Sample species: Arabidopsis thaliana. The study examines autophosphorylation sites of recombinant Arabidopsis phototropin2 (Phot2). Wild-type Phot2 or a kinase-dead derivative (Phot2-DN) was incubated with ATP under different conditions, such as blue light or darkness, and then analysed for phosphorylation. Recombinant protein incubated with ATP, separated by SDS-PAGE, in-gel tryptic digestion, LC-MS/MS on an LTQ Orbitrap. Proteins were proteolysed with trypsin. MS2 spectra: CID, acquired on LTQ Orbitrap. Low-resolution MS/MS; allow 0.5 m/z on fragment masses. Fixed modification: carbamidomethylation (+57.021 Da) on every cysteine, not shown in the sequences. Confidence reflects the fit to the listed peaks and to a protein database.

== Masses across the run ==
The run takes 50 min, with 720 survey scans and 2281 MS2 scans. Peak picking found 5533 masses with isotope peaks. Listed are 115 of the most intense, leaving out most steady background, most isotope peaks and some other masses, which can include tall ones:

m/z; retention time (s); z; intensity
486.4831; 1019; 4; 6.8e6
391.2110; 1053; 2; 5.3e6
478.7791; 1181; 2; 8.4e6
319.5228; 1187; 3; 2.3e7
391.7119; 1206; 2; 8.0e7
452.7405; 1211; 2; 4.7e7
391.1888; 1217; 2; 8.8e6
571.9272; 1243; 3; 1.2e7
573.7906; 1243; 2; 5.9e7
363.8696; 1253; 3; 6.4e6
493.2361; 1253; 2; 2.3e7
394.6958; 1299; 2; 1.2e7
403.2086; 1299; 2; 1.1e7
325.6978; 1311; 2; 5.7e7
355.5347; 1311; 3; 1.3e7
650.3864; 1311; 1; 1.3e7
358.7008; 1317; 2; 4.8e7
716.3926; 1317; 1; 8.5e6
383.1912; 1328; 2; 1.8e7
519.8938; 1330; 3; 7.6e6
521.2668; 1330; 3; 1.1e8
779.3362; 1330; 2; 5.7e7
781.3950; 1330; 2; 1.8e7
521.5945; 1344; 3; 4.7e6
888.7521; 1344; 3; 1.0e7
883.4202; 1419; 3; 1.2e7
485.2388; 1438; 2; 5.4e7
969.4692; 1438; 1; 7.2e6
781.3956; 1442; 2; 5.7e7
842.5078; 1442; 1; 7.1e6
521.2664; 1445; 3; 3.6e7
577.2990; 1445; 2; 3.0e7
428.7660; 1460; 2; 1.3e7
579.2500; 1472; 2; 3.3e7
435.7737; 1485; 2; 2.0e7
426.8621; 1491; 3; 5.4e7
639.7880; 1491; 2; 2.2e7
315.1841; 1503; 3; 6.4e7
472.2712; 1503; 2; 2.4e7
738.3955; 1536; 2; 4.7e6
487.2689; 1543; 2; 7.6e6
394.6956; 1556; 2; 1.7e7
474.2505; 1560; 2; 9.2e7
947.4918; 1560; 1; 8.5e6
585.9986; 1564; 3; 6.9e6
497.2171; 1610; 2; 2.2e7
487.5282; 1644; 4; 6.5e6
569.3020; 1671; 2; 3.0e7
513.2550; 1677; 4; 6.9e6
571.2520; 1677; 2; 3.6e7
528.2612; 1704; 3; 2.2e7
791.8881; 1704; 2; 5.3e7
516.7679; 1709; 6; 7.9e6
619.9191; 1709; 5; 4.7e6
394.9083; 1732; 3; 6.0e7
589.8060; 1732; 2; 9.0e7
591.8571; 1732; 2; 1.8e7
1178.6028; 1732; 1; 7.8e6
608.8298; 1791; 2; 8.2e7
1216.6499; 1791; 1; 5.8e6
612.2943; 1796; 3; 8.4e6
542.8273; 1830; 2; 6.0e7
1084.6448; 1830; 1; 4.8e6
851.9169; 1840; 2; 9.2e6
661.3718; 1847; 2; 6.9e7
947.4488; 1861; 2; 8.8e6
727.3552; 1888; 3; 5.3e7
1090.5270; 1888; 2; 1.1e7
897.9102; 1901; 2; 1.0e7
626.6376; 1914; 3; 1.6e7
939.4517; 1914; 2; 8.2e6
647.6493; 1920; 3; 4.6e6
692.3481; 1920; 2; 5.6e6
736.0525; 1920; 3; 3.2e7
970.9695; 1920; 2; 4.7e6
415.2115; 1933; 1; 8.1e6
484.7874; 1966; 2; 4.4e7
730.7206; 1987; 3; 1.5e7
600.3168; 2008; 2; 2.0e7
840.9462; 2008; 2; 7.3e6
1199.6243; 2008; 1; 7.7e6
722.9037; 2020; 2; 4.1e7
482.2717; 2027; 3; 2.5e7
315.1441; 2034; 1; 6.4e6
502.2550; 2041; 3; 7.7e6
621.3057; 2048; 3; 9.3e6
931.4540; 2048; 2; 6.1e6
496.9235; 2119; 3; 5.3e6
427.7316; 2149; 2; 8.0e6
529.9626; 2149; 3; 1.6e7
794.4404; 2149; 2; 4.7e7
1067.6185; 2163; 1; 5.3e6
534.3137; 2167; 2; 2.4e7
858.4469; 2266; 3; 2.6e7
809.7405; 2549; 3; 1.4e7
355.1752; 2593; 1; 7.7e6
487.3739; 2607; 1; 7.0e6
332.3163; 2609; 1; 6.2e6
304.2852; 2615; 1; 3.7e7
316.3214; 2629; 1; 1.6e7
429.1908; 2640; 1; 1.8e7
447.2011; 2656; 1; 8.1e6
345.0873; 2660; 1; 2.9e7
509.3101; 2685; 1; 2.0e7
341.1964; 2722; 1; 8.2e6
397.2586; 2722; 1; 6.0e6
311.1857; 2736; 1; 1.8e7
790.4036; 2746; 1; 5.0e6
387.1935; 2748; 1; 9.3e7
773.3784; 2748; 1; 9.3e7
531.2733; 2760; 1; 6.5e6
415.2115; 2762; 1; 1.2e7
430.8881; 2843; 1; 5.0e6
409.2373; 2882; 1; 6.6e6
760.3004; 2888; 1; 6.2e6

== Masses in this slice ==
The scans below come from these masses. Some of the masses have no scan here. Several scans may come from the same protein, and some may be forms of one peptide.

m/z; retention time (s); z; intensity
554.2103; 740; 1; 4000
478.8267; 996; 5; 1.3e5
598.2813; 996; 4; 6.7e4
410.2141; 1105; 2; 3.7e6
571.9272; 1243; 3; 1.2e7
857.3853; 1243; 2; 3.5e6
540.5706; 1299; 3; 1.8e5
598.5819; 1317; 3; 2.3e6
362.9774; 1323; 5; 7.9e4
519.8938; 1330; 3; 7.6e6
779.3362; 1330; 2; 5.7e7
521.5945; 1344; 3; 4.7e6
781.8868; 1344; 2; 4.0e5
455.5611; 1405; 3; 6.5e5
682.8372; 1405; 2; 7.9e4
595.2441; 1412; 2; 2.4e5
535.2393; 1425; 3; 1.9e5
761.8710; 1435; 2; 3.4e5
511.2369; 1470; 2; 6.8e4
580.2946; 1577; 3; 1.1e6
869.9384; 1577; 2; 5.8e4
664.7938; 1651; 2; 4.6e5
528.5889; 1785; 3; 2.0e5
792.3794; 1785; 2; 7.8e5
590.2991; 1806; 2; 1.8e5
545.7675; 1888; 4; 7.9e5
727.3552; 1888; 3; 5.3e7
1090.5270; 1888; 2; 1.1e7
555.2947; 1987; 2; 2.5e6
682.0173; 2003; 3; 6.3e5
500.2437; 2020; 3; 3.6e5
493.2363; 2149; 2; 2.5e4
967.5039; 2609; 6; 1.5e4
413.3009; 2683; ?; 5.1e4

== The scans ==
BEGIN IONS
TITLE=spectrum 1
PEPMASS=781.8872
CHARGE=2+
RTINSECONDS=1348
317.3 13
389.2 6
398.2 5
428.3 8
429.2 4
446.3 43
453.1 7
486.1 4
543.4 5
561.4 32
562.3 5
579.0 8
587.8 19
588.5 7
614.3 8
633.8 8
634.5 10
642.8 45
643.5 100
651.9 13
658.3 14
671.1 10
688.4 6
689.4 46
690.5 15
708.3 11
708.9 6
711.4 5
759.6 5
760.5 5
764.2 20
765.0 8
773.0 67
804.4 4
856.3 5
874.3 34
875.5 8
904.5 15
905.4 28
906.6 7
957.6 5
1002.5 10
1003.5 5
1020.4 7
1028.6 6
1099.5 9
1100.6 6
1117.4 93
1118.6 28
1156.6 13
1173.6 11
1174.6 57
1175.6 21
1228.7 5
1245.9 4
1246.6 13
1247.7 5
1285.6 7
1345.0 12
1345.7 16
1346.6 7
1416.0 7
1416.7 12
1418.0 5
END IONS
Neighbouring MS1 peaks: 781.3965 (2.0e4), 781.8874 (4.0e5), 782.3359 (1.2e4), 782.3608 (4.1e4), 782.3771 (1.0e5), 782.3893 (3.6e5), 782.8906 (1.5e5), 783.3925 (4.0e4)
Explained peaks: y10 1117.4, prec-H2O^2 773.0, y11 1174.6, y6 689.4, y4 or b4 446.3, b8 874.3, y5 561.4, y10 isotope 1118.6, y8 905.4, y11 isotope 1175.6, y11^2 587.8, b12 1345.7, y6 isotope 690.5, b6 658.3, b11 1246.6, y12^2 651.9, y3 317.3, y11-H2O 1156.6, b13 1416.7, y13^2 708.3, b9 1002.5, b10-H2O or y10-H2O 1099.5, b4-H2O or y4-H2O 428.3, b8 isotope 875.5, b12 isotope 1346.6, y9 1020.4, y12-NH3 1285.6, y8 isotope 906.6, b3 389.2, b11 isotope 1247.7, y5 isotope 562.3, b11-H2O 1228.7, b8-H2O 856.3, y7 804.4
Best match: FLQGPDTDKN(+0.98)EVAK
Certainty: probable
From: Phototropin-2 (PHOT2, P93025)

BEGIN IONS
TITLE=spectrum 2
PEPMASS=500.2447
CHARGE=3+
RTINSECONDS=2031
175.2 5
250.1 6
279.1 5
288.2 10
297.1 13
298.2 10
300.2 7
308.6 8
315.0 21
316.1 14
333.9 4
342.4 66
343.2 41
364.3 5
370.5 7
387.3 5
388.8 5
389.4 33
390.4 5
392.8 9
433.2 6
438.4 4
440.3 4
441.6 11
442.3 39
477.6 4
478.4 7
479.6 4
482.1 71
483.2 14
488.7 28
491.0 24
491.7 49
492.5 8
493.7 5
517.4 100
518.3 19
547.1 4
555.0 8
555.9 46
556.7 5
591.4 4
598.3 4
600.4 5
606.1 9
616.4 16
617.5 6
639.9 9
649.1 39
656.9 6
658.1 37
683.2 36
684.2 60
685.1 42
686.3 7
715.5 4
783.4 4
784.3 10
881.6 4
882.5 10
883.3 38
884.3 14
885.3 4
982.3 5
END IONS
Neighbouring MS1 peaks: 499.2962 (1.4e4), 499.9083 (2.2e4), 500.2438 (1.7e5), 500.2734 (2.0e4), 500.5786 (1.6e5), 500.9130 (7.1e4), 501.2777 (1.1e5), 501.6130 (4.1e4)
Explained peaks: y4 517.4, b7^2 491.7, b8^2 555.9, b6^2 442.3, b6 883.3, y3 389.4, y4 isotope 518.3, y5 616.4, b6 isotope 884.3, y5^2 308.6, y5 isotope 617.5, b7 982.3
Best match: FCQFHYVQELK
Certainty: favoured
From: Terpenoid synthase 29 (TPS29, Q9C6W6), if the peptide is right

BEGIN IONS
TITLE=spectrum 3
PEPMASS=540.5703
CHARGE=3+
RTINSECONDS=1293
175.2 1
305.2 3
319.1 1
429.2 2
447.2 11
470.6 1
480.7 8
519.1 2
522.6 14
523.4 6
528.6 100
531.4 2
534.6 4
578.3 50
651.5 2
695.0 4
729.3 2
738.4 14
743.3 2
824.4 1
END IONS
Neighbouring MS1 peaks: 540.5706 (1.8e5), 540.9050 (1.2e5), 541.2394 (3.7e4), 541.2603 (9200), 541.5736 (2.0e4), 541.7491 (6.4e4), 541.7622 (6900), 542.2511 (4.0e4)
Explained peaks: y9-H2O^2 578.3, y12^2 738.4, b5 447.2, y11^2 695.0, prec-H2O^3 534.6, y3 305.2, y7 824.4
Best match: GSSSKW(+31.99)MEFQDSAK
Certainty: outside chance
Could also be: GSSSKWM(+31.99)EFQDSAK, outside chance
Too few site-determining ions to place the modification firmly.
From: Phototropin-2 (PHOT2, P93025), if the peptide is right

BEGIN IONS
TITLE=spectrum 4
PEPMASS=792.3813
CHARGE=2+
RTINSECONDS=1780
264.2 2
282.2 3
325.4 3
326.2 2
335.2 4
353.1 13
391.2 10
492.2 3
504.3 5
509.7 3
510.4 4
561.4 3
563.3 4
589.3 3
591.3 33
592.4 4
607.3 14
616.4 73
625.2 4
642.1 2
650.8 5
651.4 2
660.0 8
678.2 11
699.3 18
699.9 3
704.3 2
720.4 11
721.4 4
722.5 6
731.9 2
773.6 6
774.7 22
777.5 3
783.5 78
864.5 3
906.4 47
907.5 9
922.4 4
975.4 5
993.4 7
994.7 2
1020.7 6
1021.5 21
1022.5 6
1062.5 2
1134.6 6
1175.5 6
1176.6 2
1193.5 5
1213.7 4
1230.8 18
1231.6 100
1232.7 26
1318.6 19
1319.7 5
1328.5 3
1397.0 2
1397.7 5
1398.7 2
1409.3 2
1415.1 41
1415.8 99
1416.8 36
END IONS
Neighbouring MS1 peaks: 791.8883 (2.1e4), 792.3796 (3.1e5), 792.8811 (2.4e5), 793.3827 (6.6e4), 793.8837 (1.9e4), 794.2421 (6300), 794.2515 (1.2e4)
Explained peaks: y11 1231.6, y13 1415.8, prec-H2O^2 783.5, y11^2 616.4, y8 906.4, y13 isotope 1416.8, y5 591.3, y11 isotope 1232.7, y9 1021.5, y12 1318.6, y13-H2O^2 699.3, y11-H2O^2 607.3, b4 353.1, y6 720.4, b7 678.2, y3 391.2, y8 isotope 907.5, y12^2 660.0, b10 993.4, y10 1134.6, b12-H2O 1175.5, y9 isotope 1022.5, y4 504.3, y12 isotope 1319.7, b10-H2O 975.4, b12 1193.5, y13-H2O 1397.7, y6 isotope 721.4, y5 isotope 592.4, y11-H2O 1213.7, b4-H2O 335.2, b6 563.3, b9 864.5, b11-H2O 1062.5
Best match: APPSPLN(+0.98)DAESLSER
Certainty: secure
From: Phototropin-2 (PHOT2, P93025)

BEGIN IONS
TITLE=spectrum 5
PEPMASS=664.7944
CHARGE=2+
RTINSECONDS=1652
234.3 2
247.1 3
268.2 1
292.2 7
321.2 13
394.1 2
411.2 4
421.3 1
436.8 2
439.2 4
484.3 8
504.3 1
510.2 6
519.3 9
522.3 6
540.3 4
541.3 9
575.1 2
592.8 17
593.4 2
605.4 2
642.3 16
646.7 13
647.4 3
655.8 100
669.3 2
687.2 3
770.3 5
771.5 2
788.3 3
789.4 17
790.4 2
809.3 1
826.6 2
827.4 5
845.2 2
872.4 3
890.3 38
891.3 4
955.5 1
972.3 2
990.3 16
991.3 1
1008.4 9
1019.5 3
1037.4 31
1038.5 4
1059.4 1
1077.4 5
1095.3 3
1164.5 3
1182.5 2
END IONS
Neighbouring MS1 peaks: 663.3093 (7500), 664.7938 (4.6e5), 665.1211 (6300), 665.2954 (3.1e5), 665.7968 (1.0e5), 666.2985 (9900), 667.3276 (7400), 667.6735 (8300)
Explained peaks: prec-H2O^2 655.8, y8 890.3, y9 1037.4, y10^2 592.8, y7 789.4, b9-H2O 990.3, y6 642.3, y3 321.2, y9^2 519.3, b9 1008.4, y5 541.3, y4 484.3, b3 292.2, y9-H2O^2 510.2, b5-H2O 522.3, b7-H2O 770.3, b8-H2O 827.4, b10-H2O 1077.4, y8 isotope 891.3, b4 439.2, y9 isotope 1038.5, b5 540.3, a4 411.2, b7 788.3, b10 1095.3, b6 687.2, y8-H2O 872.4, b11-H2O 1164.5, y9-H2O 1019.5, b6-H2O 669.3, b8 845.2, y7 isotope 790.4, b9-H2O isotope 991.3
Best match: SGFFTM(+15.99)TGYSSK
Certainty: secure
From: Phototropin-2 (PHOT2, P93025)

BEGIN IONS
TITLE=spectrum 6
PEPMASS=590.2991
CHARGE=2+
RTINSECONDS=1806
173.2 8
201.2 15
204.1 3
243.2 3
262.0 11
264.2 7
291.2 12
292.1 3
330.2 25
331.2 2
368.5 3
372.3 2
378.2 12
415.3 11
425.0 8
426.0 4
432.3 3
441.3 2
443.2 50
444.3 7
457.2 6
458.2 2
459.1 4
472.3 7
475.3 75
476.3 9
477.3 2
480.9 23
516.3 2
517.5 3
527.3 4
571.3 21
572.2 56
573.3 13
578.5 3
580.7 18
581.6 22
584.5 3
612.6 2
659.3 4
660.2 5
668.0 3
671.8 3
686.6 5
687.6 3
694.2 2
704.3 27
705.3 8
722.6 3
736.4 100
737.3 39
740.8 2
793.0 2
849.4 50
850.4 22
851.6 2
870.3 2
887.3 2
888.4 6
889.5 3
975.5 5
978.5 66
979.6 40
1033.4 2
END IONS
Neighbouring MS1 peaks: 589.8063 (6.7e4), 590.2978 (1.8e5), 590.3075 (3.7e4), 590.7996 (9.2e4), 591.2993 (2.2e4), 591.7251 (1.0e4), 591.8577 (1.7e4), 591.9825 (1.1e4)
Explained peaks: y7 736.4, y5 475.3, y9 978.5, b5-H2O or y6-NH3 572.2, b4 443.2, y8 849.4, y9 isotope 979.6, y7 isotope 737.3, b6 704.3, b3 330.2, y9-H2O^2 480.9, y8 isotope 850.4, y6-H2O 571.3, prec-H2O^2 580.7, b2 201.2, y3 291.2, y4 378.2, a4 415.3, y5 isotope 476.3, a2 173.2, b6 isotope 705.3, b4 isotope 444.3, b8 888.4, y5-H2O 457.2, b9 975.5, b8 isotope 889.5, y2 204.1
Best match: SLEIFNPSSGK selected as M+1
Certainty: favoured
Could also be: SLEIFN(+0.98)PSSGK, outside chance
Either deamidation, or the instrument picked a heavier isotope.
From: Phototropin-2 (PHOT2, P93025)

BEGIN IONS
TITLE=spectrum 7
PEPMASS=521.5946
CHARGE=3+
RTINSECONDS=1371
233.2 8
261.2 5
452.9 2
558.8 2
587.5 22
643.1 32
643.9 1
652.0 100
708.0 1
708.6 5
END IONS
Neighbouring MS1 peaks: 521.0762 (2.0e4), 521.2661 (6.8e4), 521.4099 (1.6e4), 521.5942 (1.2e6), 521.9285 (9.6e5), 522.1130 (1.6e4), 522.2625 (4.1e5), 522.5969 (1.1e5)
Explained peaks: y12^2 652.0, y12-H2O^2 643.1, y11^2 587.5, a2 233.2, b2 261.2, y8^2 452.9
Best match: FLQ(+0.98)GPDTDKNEVAK
Certainty: uncertain
Could also be: FLQGPDTDKN(+0.98)EVAK, outside chance
Too few site-determining ions to place the modification firmly.
From: Phototropin-2 (PHOT2, P93025)

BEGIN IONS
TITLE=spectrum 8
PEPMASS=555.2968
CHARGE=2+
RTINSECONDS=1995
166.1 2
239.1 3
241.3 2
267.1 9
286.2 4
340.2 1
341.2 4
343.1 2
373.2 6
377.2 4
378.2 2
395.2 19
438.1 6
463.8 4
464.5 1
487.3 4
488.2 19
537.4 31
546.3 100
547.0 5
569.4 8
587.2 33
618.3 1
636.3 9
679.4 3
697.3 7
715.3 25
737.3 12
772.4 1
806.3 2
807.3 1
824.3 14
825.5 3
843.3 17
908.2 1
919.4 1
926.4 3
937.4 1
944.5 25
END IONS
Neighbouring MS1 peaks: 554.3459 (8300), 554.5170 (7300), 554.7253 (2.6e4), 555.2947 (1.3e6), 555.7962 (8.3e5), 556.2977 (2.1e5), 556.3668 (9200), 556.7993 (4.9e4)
Explained peaks: prec-H2O^2 546.3, b6 587.2, b7 715.3, b9 944.5, y3 395.2, b8 843.3, y7 824.3, y6 737.3, y5 636.3, y2 267.1, b6-H2O 569.4, b7-H2O 697.3, b4 373.2, y3-H2O 377.2, b3 286.2, b9-H2O 926.4, y1 166.1, y7-H2O 806.3, y8-H2O 919.4, y5-H2O 618.3
Best match: TALSTLQQTF
Certainty: secure
From: Phototropin-2 (PHOT2, P93025)

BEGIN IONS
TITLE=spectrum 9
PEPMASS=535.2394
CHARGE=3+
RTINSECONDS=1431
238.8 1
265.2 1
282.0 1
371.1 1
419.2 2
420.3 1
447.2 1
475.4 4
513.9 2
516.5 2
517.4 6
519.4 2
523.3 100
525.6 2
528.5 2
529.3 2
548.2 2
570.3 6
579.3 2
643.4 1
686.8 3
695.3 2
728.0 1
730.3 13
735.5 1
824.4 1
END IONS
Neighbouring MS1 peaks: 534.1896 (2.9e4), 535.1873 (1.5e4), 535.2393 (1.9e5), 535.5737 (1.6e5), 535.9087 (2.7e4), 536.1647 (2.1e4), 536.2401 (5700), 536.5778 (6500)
Explained peaks: y12^2 730.3, y9-H2O^2 570.3, y11^2 686.8, y5 548.2, y6 695.3
Best match: GSSSKWM(+15.99)EFQDSAK
Certainty: favoured
Could also be: GSSSKW(+15.99)MEFQDSAK, outside chance
Too few site-determining ions to place the modification firmly.
From: Phototropin-2 (PHOT2, P93025), if the peptide is right

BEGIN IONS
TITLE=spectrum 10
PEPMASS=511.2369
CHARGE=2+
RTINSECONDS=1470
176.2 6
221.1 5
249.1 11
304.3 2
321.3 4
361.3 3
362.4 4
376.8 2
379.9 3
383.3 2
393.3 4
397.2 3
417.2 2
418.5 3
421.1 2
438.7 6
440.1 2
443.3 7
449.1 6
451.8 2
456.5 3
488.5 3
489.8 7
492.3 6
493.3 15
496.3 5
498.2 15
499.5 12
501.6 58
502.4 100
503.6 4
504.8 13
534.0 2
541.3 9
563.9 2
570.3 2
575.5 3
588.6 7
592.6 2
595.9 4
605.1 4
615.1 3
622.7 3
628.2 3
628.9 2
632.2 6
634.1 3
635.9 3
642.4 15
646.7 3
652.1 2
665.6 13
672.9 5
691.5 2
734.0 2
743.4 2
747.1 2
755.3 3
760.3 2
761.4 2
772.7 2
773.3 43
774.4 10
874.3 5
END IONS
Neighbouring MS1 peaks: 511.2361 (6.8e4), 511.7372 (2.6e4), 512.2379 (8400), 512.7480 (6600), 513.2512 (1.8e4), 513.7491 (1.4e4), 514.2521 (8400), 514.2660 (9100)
Relative to scan 5, this peptide measures about 307.12 Da lighter. The peaks in common include that scan's y3, y5 and y6.
Explained peaks: prec-H2O^2 502.4, y7 773.3, y6 642.4, b2 249.1, y7 isotope 774.4, y5 541.3, a2 221.1, y3 321.3, a7 760.3
Best match: FTMTGYSSK
Certainty: secure
From: Phototropin-2 (PHOT2, P93025)

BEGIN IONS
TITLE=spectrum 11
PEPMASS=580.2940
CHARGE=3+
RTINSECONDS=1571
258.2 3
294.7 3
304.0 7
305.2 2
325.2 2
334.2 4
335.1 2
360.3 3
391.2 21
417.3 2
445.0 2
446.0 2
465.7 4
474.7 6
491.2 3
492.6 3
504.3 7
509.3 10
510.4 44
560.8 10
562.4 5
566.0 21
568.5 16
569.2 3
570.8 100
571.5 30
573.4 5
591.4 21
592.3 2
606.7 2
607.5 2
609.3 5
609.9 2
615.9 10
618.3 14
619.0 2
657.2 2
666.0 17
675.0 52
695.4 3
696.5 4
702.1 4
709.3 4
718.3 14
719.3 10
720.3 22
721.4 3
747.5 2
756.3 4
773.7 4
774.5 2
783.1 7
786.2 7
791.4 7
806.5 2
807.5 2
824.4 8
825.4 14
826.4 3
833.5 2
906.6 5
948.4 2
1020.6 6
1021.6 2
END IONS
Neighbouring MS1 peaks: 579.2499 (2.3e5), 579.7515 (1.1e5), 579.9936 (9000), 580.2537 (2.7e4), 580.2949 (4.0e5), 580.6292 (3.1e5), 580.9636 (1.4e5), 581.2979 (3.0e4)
Against scan 4, the neutral mass is about 155.11 Da heavier. Shared peaks include that scan's y3, y4, y5 and y6. Shifted by that mass: scan 4's b7 to 833.5 (b8 here).
Explained peaks: b13^2 675.0, b10^2 510.4, y6 720.3, b11-H2O^2 566.0, y5 591.4, y3 391.2, b13-H2O^2 666.0, b14^2 718.3, b12^2 618.3, b5 509.3, y11^2 615.9, y4 504.3, y7 791.4, b9^2 474.7, y9 1020.6, y14^2 756.3, y6 isotope 721.4, b8^2 417.3, y5 isotope 592.3, b8 833.5, y9 isotope 1021.6, b3 325.2
Best match: RAPPSPLNDAESLSER
Certainty: secure
From: Phototropin-2 (PHOT2, P93025)

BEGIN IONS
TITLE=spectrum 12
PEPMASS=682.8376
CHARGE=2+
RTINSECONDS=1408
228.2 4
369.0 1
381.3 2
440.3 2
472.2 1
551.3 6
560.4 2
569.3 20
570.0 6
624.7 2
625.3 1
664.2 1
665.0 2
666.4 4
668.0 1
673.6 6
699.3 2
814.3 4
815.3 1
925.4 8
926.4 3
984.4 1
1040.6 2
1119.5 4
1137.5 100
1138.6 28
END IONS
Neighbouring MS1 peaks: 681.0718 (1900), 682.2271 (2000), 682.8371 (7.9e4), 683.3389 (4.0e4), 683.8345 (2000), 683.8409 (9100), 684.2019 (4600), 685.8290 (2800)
Explained peaks: y11 1137.5, y11 isotope 1138.6, y11^2 569.3, y9 925.4, y5 551.3, b2 228.2, b8 814.3, y6 666.4, y11-H2O 1119.5, y9 isotope 926.4, y11-H2O^2 560.4, y3 381.3, b4 440.3, b7 699.3, b8 isotope 815.3, b10 984.4
Best match: VKPDSGDDGISFK
Certainty: secure
From: Phototropin-2 (PHOT2, P93025)

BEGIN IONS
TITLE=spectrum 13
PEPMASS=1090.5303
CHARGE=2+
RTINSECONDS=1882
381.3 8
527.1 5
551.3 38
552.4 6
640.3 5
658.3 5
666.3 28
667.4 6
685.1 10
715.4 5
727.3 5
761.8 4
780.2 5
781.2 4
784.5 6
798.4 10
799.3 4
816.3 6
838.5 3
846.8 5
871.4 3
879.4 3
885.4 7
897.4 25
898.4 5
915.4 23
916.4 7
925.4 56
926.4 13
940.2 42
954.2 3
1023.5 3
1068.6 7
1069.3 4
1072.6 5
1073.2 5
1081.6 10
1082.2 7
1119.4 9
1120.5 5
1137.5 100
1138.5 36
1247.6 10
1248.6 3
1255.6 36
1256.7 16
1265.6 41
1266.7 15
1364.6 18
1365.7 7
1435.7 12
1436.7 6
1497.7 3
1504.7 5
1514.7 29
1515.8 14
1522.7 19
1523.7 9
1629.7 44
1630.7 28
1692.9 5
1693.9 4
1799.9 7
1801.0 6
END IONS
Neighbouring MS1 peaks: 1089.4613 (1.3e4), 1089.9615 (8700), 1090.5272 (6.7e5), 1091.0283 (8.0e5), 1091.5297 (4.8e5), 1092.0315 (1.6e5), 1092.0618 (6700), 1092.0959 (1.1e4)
Compared with scan 12, the neutral mass is about 815.39 Da heavier. Recurring here: that scan's y3, y5, y6, y9 and y11. Shifted by that mass: that scan's b4 to 1255.6 (b12 here), b7 to 1514.7 (b15 here), b8 to 1629.7 (b16 here), b10 to 1799.9 (b18 here).
Explained peaks: y11 1137.5, y9 925.4, b16 1629.7, y18^2 940.2, y12 1265.6, y5 551.3, b12 1255.6, y11 isotope 1138.5, b15 1514.7, y6 666.3, b16 isotope 1630.7, b9-H2O 897.4, b9 915.4, y15 1522.7, y13 1364.6, b12 isotope 1256.7, y12 isotope 1266.7, b15 isotope 1515.8, y9 isotope 926.4, y14 1435.7, b8-H2O 798.4, prec-H2O^2 1081.6, y12-H2O 1247.6, y11-H2O 1119.4, y15 isotope 1523.7, y3 381.3, b9 isotope 916.4, y13 isotope 1365.7, b18 1799.9, b8 816.3, y5 isotope 552.4, b18 isotope 1801.0, y14 isotope 1436.7, y6 isotope 667.4, b5-H2O 527.1, y17^2 846.8, b6 658.3, b7-H2O 727.3, y17 1692.9, y15-H2O 1504.7, b6-H2O 640.3, y15^2 761.8, y17 isotope 1693.9, y8 838.5, b15-NH3 1497.7, y10-NH3 1023.5
Best match: TAEWGLSAVKPDSGDDGISFK
Certainty: secure
From: Phototropin-2 (PHOT2, P93025)

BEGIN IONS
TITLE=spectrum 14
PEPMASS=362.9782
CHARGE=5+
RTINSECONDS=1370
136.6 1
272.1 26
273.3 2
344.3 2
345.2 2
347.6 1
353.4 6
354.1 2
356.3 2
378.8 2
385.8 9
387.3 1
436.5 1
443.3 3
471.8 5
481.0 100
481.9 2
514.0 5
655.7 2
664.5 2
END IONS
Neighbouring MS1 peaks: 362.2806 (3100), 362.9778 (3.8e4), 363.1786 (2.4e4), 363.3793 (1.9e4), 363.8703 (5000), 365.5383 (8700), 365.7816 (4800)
Explained peaks: no ion series assigned
Best match: no reliable match

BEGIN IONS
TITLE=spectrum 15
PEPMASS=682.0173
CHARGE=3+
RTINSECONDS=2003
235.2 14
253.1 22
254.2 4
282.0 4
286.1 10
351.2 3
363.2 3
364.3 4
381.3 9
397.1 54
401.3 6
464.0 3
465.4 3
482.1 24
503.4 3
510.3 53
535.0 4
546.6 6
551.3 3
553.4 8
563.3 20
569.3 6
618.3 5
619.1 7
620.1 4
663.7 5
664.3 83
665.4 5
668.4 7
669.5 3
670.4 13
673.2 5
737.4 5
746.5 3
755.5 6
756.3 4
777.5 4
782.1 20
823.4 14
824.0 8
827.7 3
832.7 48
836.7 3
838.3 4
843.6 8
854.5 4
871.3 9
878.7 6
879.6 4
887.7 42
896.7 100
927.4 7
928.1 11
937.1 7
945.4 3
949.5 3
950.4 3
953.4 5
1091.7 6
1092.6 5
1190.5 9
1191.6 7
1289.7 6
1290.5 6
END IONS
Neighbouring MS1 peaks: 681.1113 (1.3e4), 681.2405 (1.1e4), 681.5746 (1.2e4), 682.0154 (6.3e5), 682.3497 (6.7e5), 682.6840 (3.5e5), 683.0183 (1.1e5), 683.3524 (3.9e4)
Explained peaks: b17^2 896.7, b16^2 832.7, b17-H2O^2 887.7, y4 482.1, y2 253.1, b15^2 782.1, b16-H2O^2 823.4, y2-H2O 235.2, b3 286.1, y3 381.3, b11 1190.5, y16-H2O^2 or y16-NH3^2 871.3, b8 843.6, y5 553.4, b11 isotope 1191.6, y6 668.4, y7 755.5, b12 1289.7, b6-H2O 569.3, b10 1091.7, y9 953.4, y8 854.5, y3-H2O 363.2, y6 isotope 669.5, b14^2 746.5
Best match: TALSTLQQTFVVSDATQPH
Certainty: secure
From: Phototropin-2 (PHOT2, P93025)

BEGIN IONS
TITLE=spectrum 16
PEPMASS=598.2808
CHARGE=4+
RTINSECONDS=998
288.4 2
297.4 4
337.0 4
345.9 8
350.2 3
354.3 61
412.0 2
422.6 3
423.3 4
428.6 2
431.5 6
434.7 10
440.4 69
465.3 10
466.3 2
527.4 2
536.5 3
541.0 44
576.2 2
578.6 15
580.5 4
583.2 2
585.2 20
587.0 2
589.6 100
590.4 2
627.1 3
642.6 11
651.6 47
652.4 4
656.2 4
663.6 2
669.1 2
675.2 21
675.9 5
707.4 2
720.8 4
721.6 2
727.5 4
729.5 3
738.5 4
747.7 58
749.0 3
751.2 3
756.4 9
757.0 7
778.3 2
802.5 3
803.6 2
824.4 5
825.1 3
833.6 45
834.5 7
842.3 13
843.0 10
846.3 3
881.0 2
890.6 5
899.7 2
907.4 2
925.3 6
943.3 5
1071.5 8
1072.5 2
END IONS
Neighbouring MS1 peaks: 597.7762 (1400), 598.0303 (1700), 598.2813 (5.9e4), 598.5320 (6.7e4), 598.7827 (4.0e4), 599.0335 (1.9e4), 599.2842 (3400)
Explained peaks: y9^2 440.4, y7^2 354.3, y13^2 651.6, b17-H2O^2 833.6, y21^3 675.2, b17^2 842.3, b13^2 or y13-H2O^2 642.6, y13^3 434.7, y5 465.3, b15^2 756.4, b11-H2O or y22-H2O^2 1071.5, b10-H2O 943.3, y16^2 802.5, y5 isotope 466.3, y7 707.4
Best match: ETHGSTSSSSKPPLDGN(+0.98)NKGSSSK
Certainty: probable
Could also be: ETHGSTSSSSKPPLDGNN(+0.98)KGSSSK, outside chance
Too few site-determining ions to place the modification firmly.
From: Phototropin-2 (PHOT2, P93025)

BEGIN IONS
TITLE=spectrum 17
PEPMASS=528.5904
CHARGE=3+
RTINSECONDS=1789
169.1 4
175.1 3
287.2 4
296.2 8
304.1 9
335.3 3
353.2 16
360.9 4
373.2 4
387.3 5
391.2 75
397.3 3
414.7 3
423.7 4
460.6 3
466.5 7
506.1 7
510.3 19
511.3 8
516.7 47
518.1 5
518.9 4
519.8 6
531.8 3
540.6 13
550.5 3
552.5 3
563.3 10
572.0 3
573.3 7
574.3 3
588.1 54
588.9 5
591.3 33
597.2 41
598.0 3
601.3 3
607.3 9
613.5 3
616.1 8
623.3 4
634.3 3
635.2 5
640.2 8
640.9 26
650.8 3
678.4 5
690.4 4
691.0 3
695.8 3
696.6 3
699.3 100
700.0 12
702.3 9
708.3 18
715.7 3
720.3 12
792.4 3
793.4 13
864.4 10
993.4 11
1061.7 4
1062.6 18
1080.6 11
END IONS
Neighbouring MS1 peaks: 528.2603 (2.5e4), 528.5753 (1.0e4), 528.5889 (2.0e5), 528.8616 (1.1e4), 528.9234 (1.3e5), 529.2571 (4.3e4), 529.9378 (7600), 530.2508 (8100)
Same neutral mass as scan 4, at another charge and at about the same time. Recurring here: that scan's b4, b6, b7, b9, b10, y3, y5 and y6.
Explained peaks: y13-H2O^2 699.3, y3 391.2, b12-H2O^2 588.1, b12^2 597.2, y5 591.3, b13^2 640.9, y13^2 708.3, b11-H2O 1062.6, b4 353.2, b8 793.4, b11^2 540.6, y6 720.3, b11 1080.6, b10 993.4, b6 563.3, b9 864.4, y2 304.1, y11-H2O^2 607.3, y6-H2O 702.3, y5^2 296.2, y5-H2O 573.3, b7 678.4, b9-H2O^2 423.7, b2 169.1, y3-H2O 373.2, b8^2 397.3, y1 175.1
Best match: APPSPLN(+0.98)DAESLSER
Certainty: secure
From: Phototropin-2 (PHOT2, P93025)

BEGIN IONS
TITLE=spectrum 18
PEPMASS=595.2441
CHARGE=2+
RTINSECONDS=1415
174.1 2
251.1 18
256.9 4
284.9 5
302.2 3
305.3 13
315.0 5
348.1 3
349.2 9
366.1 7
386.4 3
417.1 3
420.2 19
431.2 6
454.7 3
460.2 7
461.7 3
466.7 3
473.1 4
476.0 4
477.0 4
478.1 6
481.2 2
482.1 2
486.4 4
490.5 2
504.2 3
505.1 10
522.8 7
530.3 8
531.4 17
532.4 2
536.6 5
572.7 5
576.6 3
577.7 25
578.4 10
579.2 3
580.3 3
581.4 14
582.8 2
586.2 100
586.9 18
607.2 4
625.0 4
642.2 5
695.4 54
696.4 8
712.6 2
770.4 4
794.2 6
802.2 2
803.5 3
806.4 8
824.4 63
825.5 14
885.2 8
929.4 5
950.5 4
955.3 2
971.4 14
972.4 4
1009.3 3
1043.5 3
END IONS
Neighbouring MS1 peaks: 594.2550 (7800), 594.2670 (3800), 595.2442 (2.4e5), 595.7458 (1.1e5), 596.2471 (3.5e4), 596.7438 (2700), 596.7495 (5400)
Explained peaks: prec-H2O^2 586.2, y7 824.4, y6 695.4, y4 420.2, y7 isotope 825.5, y8 971.4, y3 305.3, y5-H2O 530.3, y6 isotope 696.4, y7-H2O 806.4, b6 885.2, b2 366.1, b4 642.2, b5 770.4, b8 1043.5, b2-H2O 348.1, b7-NH3 955.3
Best match: W(+31.99)M(+15.99)EFQDSAK
Certainty: probable
From: Phototropin-2 (PHOT2, P93025)

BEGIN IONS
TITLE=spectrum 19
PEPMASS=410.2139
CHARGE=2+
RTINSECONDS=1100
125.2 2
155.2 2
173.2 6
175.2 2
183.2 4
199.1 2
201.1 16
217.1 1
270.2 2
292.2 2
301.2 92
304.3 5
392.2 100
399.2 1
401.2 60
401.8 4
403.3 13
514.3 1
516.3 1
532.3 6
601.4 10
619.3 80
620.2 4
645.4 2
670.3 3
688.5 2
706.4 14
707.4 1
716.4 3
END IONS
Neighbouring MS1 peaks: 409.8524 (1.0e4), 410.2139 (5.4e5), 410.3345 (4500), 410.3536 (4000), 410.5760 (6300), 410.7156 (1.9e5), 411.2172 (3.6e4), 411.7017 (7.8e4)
Explained peaks: y5-H2O^2 301.2, y5 619.3, prec-H2O^2 401.2, b2 201.1, y6 706.4, y3 403.3, y5-H2O 601.4, a2 173.2, y4 532.3, y2 304.3, b2-H2O 183.2, y5 isotope 620.2, b6 645.4, b3-H2O 270.2, b4-H2O 399.2, b5 516.3, y6 isotope 707.4, y4-H2O 514.3
Best match: LSSEVER
Certainty: secure
From: Phototropin-2 (PHOT2, P93025)

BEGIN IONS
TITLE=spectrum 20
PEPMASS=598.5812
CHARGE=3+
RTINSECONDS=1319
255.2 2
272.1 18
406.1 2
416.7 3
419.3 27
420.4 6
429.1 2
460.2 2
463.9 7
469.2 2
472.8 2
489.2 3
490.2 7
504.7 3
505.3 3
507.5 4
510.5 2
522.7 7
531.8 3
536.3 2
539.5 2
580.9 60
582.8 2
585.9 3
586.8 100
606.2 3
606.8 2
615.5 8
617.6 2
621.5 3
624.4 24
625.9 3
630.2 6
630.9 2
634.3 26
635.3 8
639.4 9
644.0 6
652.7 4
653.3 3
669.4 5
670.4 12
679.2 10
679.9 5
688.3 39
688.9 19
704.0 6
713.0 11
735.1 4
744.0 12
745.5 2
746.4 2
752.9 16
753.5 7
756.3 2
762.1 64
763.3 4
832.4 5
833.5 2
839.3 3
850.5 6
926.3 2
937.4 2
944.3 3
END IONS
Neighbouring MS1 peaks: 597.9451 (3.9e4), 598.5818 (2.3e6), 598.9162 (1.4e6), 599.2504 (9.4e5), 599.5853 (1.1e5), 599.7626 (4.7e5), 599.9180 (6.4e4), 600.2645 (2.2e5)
Explained peaks: b14^2 762.1, b10^2 580.9, b13^2 688.3, y3 419.3, y6 634.3, b11^2 624.4, y2 272.1, b14-H2O^2 752.9, b14-H3PO4^2 713.0, b13-H2O^2 679.2, b13-H3PO4^2 639.4, y6 isotope 635.3, y4 490.2, y3 isotope 420.4, y8 850.5, b12^2 652.7, y7 763.3, b10-H3PO4^2 531.8, b7-H2O 839.3, b8 944.3, y9 937.4, b6 756.3
Best match: RSS(+79.97)EESTSSESGAFPR
Certainty: outside chance
Could also be: RSSEES(+79.97)TSSESGAFPR, outside chance; RS(+79.97)SEESTSSESGAFPR, outside chance
Too few site-determining ions to place the modification firmly.
From: Phototropin-2 (PHOT2, P93025)

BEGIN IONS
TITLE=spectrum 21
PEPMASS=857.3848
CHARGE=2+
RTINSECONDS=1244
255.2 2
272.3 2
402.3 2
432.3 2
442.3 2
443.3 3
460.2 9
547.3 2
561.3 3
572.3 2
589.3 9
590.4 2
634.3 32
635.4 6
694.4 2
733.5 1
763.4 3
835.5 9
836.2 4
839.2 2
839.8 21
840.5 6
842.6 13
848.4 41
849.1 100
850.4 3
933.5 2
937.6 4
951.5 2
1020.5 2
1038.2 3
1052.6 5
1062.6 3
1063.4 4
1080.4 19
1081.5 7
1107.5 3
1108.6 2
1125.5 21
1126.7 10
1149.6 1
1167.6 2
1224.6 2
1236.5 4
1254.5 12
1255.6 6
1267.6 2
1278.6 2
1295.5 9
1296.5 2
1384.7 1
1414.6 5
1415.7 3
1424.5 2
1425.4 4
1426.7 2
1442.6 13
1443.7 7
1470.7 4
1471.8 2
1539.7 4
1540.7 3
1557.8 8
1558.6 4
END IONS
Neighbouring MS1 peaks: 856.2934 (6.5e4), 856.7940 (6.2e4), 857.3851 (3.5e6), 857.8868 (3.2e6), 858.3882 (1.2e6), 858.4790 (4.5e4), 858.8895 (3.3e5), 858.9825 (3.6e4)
Explained peaks: prec-H2O^2 848.4, y6 634.3, y11 1125.5, b10 1080.4, b14 1442.6, y12 1254.5, y11 isotope 1126.7, b5 589.3, b4 460.2, b13 1295.5, y15 1557.8, b14 isotope 1443.7, b10 isotope 1081.5, y12 isotope 1255.6, y6 isotope 635.4, a14 1414.6, y9 937.6, b10-NH3 1063.4, y15 isotope 1558.6, y14 1470.7, y12-H2O 1236.5, y7 763.4, y11-H2O 1107.5, y8 850.4, b10-H2O 1062.6, b4-NH3 443.3, a5 561.3, a4 432.3, b13 isotope 1296.5, a13 1267.6, b5-NH3 572.3, b5 isotope 590.4, y5 547.3, y2-NH3 255.2, b11 1167.6, b9 951.5, y14 isotope 1471.8, y3-NH3 402.3, y11-H2O isotope 1108.6, y10-H2O 1020.5
Best match: RSSEESTSSESGAFPR
Certainty: secure
From: Phototropin-2 (PHOT2, P93025)

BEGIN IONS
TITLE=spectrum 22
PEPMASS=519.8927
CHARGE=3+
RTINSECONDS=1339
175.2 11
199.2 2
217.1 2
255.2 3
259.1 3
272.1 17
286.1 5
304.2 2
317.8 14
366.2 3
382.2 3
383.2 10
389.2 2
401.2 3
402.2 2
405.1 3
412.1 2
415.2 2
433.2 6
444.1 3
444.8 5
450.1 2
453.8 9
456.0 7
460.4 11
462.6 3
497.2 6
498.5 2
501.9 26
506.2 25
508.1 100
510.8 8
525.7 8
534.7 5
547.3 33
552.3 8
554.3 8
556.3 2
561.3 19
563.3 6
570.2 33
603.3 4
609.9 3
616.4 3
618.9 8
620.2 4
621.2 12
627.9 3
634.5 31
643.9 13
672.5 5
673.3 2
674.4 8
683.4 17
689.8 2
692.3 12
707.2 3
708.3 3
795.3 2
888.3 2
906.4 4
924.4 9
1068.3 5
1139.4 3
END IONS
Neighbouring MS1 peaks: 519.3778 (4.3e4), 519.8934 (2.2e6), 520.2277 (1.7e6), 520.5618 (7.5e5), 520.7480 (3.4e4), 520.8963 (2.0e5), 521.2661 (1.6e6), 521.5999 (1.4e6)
Relative to scan 21, the neutral mass is about 156.10 Da lighter. Recurring here: that scan's y5 and y6. Moved by the same mass: scan 21's b4 to 304.2 (b3 here), b5 to 433.2 (b4 here), b9 to 795.3 (b8 here), b10 to 924.4 (b9 here), b13 to 1139.4 (b12 here).
Explained peaks: b12^2 570.2, y5 547.3, y6 634.5, b10^2 506.2, b12-H2O^2 561.3, y2 272.1, b14-H2O^2 or y13-H2O^2 683.4, y6^2 317.8, b13^2 643.9, y13^2 or b14^2 692.3, b6 621.2, y9-H2O^2 460.4, y1 or b2 175.2, b9 924.4, b9-H2O^2 453.8, y10-H2O^2 510.8, y11^2 563.3, b4 433.2, b11 1068.3, b3-H2O 286.1, b6-H2O 603.3, b9-H2O 906.4, y7^2 382.2, b12 1139.4, b7 708.3, y12^2 627.9, y2-NH3 255.2, y6-H2O 616.4, b3 304.2, b4-H2O 415.2, b8 795.3
Best match: SSEESTSSESGAFPR
Certainty: secure
From: Phototropin-2 (PHOT2, P93025)

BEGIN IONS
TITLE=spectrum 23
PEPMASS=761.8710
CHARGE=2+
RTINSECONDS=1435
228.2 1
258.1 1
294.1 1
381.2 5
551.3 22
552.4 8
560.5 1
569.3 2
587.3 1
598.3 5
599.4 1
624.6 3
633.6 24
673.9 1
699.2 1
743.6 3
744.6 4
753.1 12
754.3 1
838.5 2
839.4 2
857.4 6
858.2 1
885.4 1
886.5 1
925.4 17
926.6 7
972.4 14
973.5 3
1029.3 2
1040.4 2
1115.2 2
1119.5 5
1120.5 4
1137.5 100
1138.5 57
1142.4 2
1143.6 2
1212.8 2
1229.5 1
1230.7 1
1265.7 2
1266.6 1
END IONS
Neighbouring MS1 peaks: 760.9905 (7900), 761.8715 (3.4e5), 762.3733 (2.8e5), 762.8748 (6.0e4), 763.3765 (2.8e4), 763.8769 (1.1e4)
Against scan 12, the neutral mass is about 158.07 Da heavier. The peaks in common include that scan's y3, y5, y9, y11 and y11^2. Shifted by that mass: that scan's b4 to 598.3 (b6 here), b7 to 857.4 (b9 here), b8 to 972.4 (b10 here).
Explained peaks: y11 1137.5, y11 isotope 1138.5, y12^2 633.6, y5 551.3, y9 925.4, b10 972.4, prec-H2O^2 753.1, y5 isotope 552.4, y9 isotope 926.6, b9 857.4, b6 598.3, y3 381.2, y11-H2O 1119.5, b10 isotope 973.5, b9-H2O 839.4, y11^2 569.3, y10 1040.4, y8 838.5, b9 isotope 858.2, b3 258.1, b13 1229.5, b6 isotope 599.4
Best match: SAVKPDSGDDGISFK
Certainty: secure
From: Phototropin-2 (PHOT2, P93025)

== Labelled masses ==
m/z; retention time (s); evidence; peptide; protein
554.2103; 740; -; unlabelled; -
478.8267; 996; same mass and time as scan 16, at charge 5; ETHGSTSSSSKPPLDGN(+0.98)NKGSSSK (site uncertain); PHOT2
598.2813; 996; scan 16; ETHGSTSSSSKPPLDGN(+0.98)NKGSSSK (site uncertain); PHOT2
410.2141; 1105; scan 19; LSSEVER; PHOT2
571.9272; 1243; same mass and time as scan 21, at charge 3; RSSEESTSSESGAFPR; PHOT2
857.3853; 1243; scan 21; RSSEESTSSESGAFPR; PHOT2
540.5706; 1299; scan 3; GSSSKW(+31.99)MEFQDSAK (only a guess); PHOT2, if the peptide is right
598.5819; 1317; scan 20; RSS(+79.97)EESTSSESGAFPR (site uncertain); PHOT2
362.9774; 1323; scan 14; unlabelled; -
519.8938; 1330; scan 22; SSEESTSSESGAFPR; PHOT2
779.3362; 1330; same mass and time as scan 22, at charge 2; SSEESTSSESGAFPR; PHOT2
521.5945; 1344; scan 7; FLQ(+0.98)GPDTDKNEVAK (site uncertain); PHOT2
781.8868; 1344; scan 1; FLQGPDTDKN(+0.98)EVAK; PHOT2
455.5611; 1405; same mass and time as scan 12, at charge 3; VKPDSGDDGISFK; PHOT2
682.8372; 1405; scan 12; VKPDSGDDGISFK; PHOT2
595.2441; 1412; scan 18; W(+31.99)M(+15.99)EFQDSAK; PHOT2
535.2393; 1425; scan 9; GSSSKWM(+15.99)EFQDSAK (uncertain); PHOT2, if the peptide is right
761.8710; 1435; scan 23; SAVKPDSGDDGISFK; PHOT2
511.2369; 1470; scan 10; FTMTGYSSK; PHOT2
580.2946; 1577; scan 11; RAPPSPLNDAESLSER; PHOT2
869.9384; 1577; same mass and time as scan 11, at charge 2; RAPPSPLNDAESLSER; PHOT2
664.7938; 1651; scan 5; SGFFTM(+15.99)TGYSSK; PHOT2
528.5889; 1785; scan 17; APPSPLN(+0.98)DAESLSER; PHOT2
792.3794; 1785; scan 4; APPSPLN(+0.98)DAESLSER; PHOT2
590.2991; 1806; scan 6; SLEIFNPSSGK selected as M+1 (uncertain); PHOT2
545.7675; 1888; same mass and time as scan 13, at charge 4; TAEWGLSAVKPDSGDDGISFK; PHOT2
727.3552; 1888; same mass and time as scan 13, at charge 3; TAEWGLSAVKPDSGDDGISFK; PHOT2
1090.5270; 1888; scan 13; TAEWGLSAVKPDSGDDGISFK; PHOT2
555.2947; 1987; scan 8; TALSTLQQTF; PHOT2
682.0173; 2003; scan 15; TALSTLQQTFVVSDATQPH; PHOT2
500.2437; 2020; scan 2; FCQFHYVQELK (uncertain); TPS29, if the peptide is right
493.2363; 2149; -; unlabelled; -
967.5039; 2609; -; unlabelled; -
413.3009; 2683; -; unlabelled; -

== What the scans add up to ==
- Scans 1, 4, 5, 6, 7, 8, 10, 11, 12, 13, 15, 16, 17, 18, 19, 20, 21, 22 and 23: 16 peptides of Phototropin-2 (PHOT2, P93025). These scans cover residues 5-20, 22-65, 70-97, 104-119, 126-144, 152-163 and 172-185 of its 915 residues. Scans 3 and 9 may belong here too.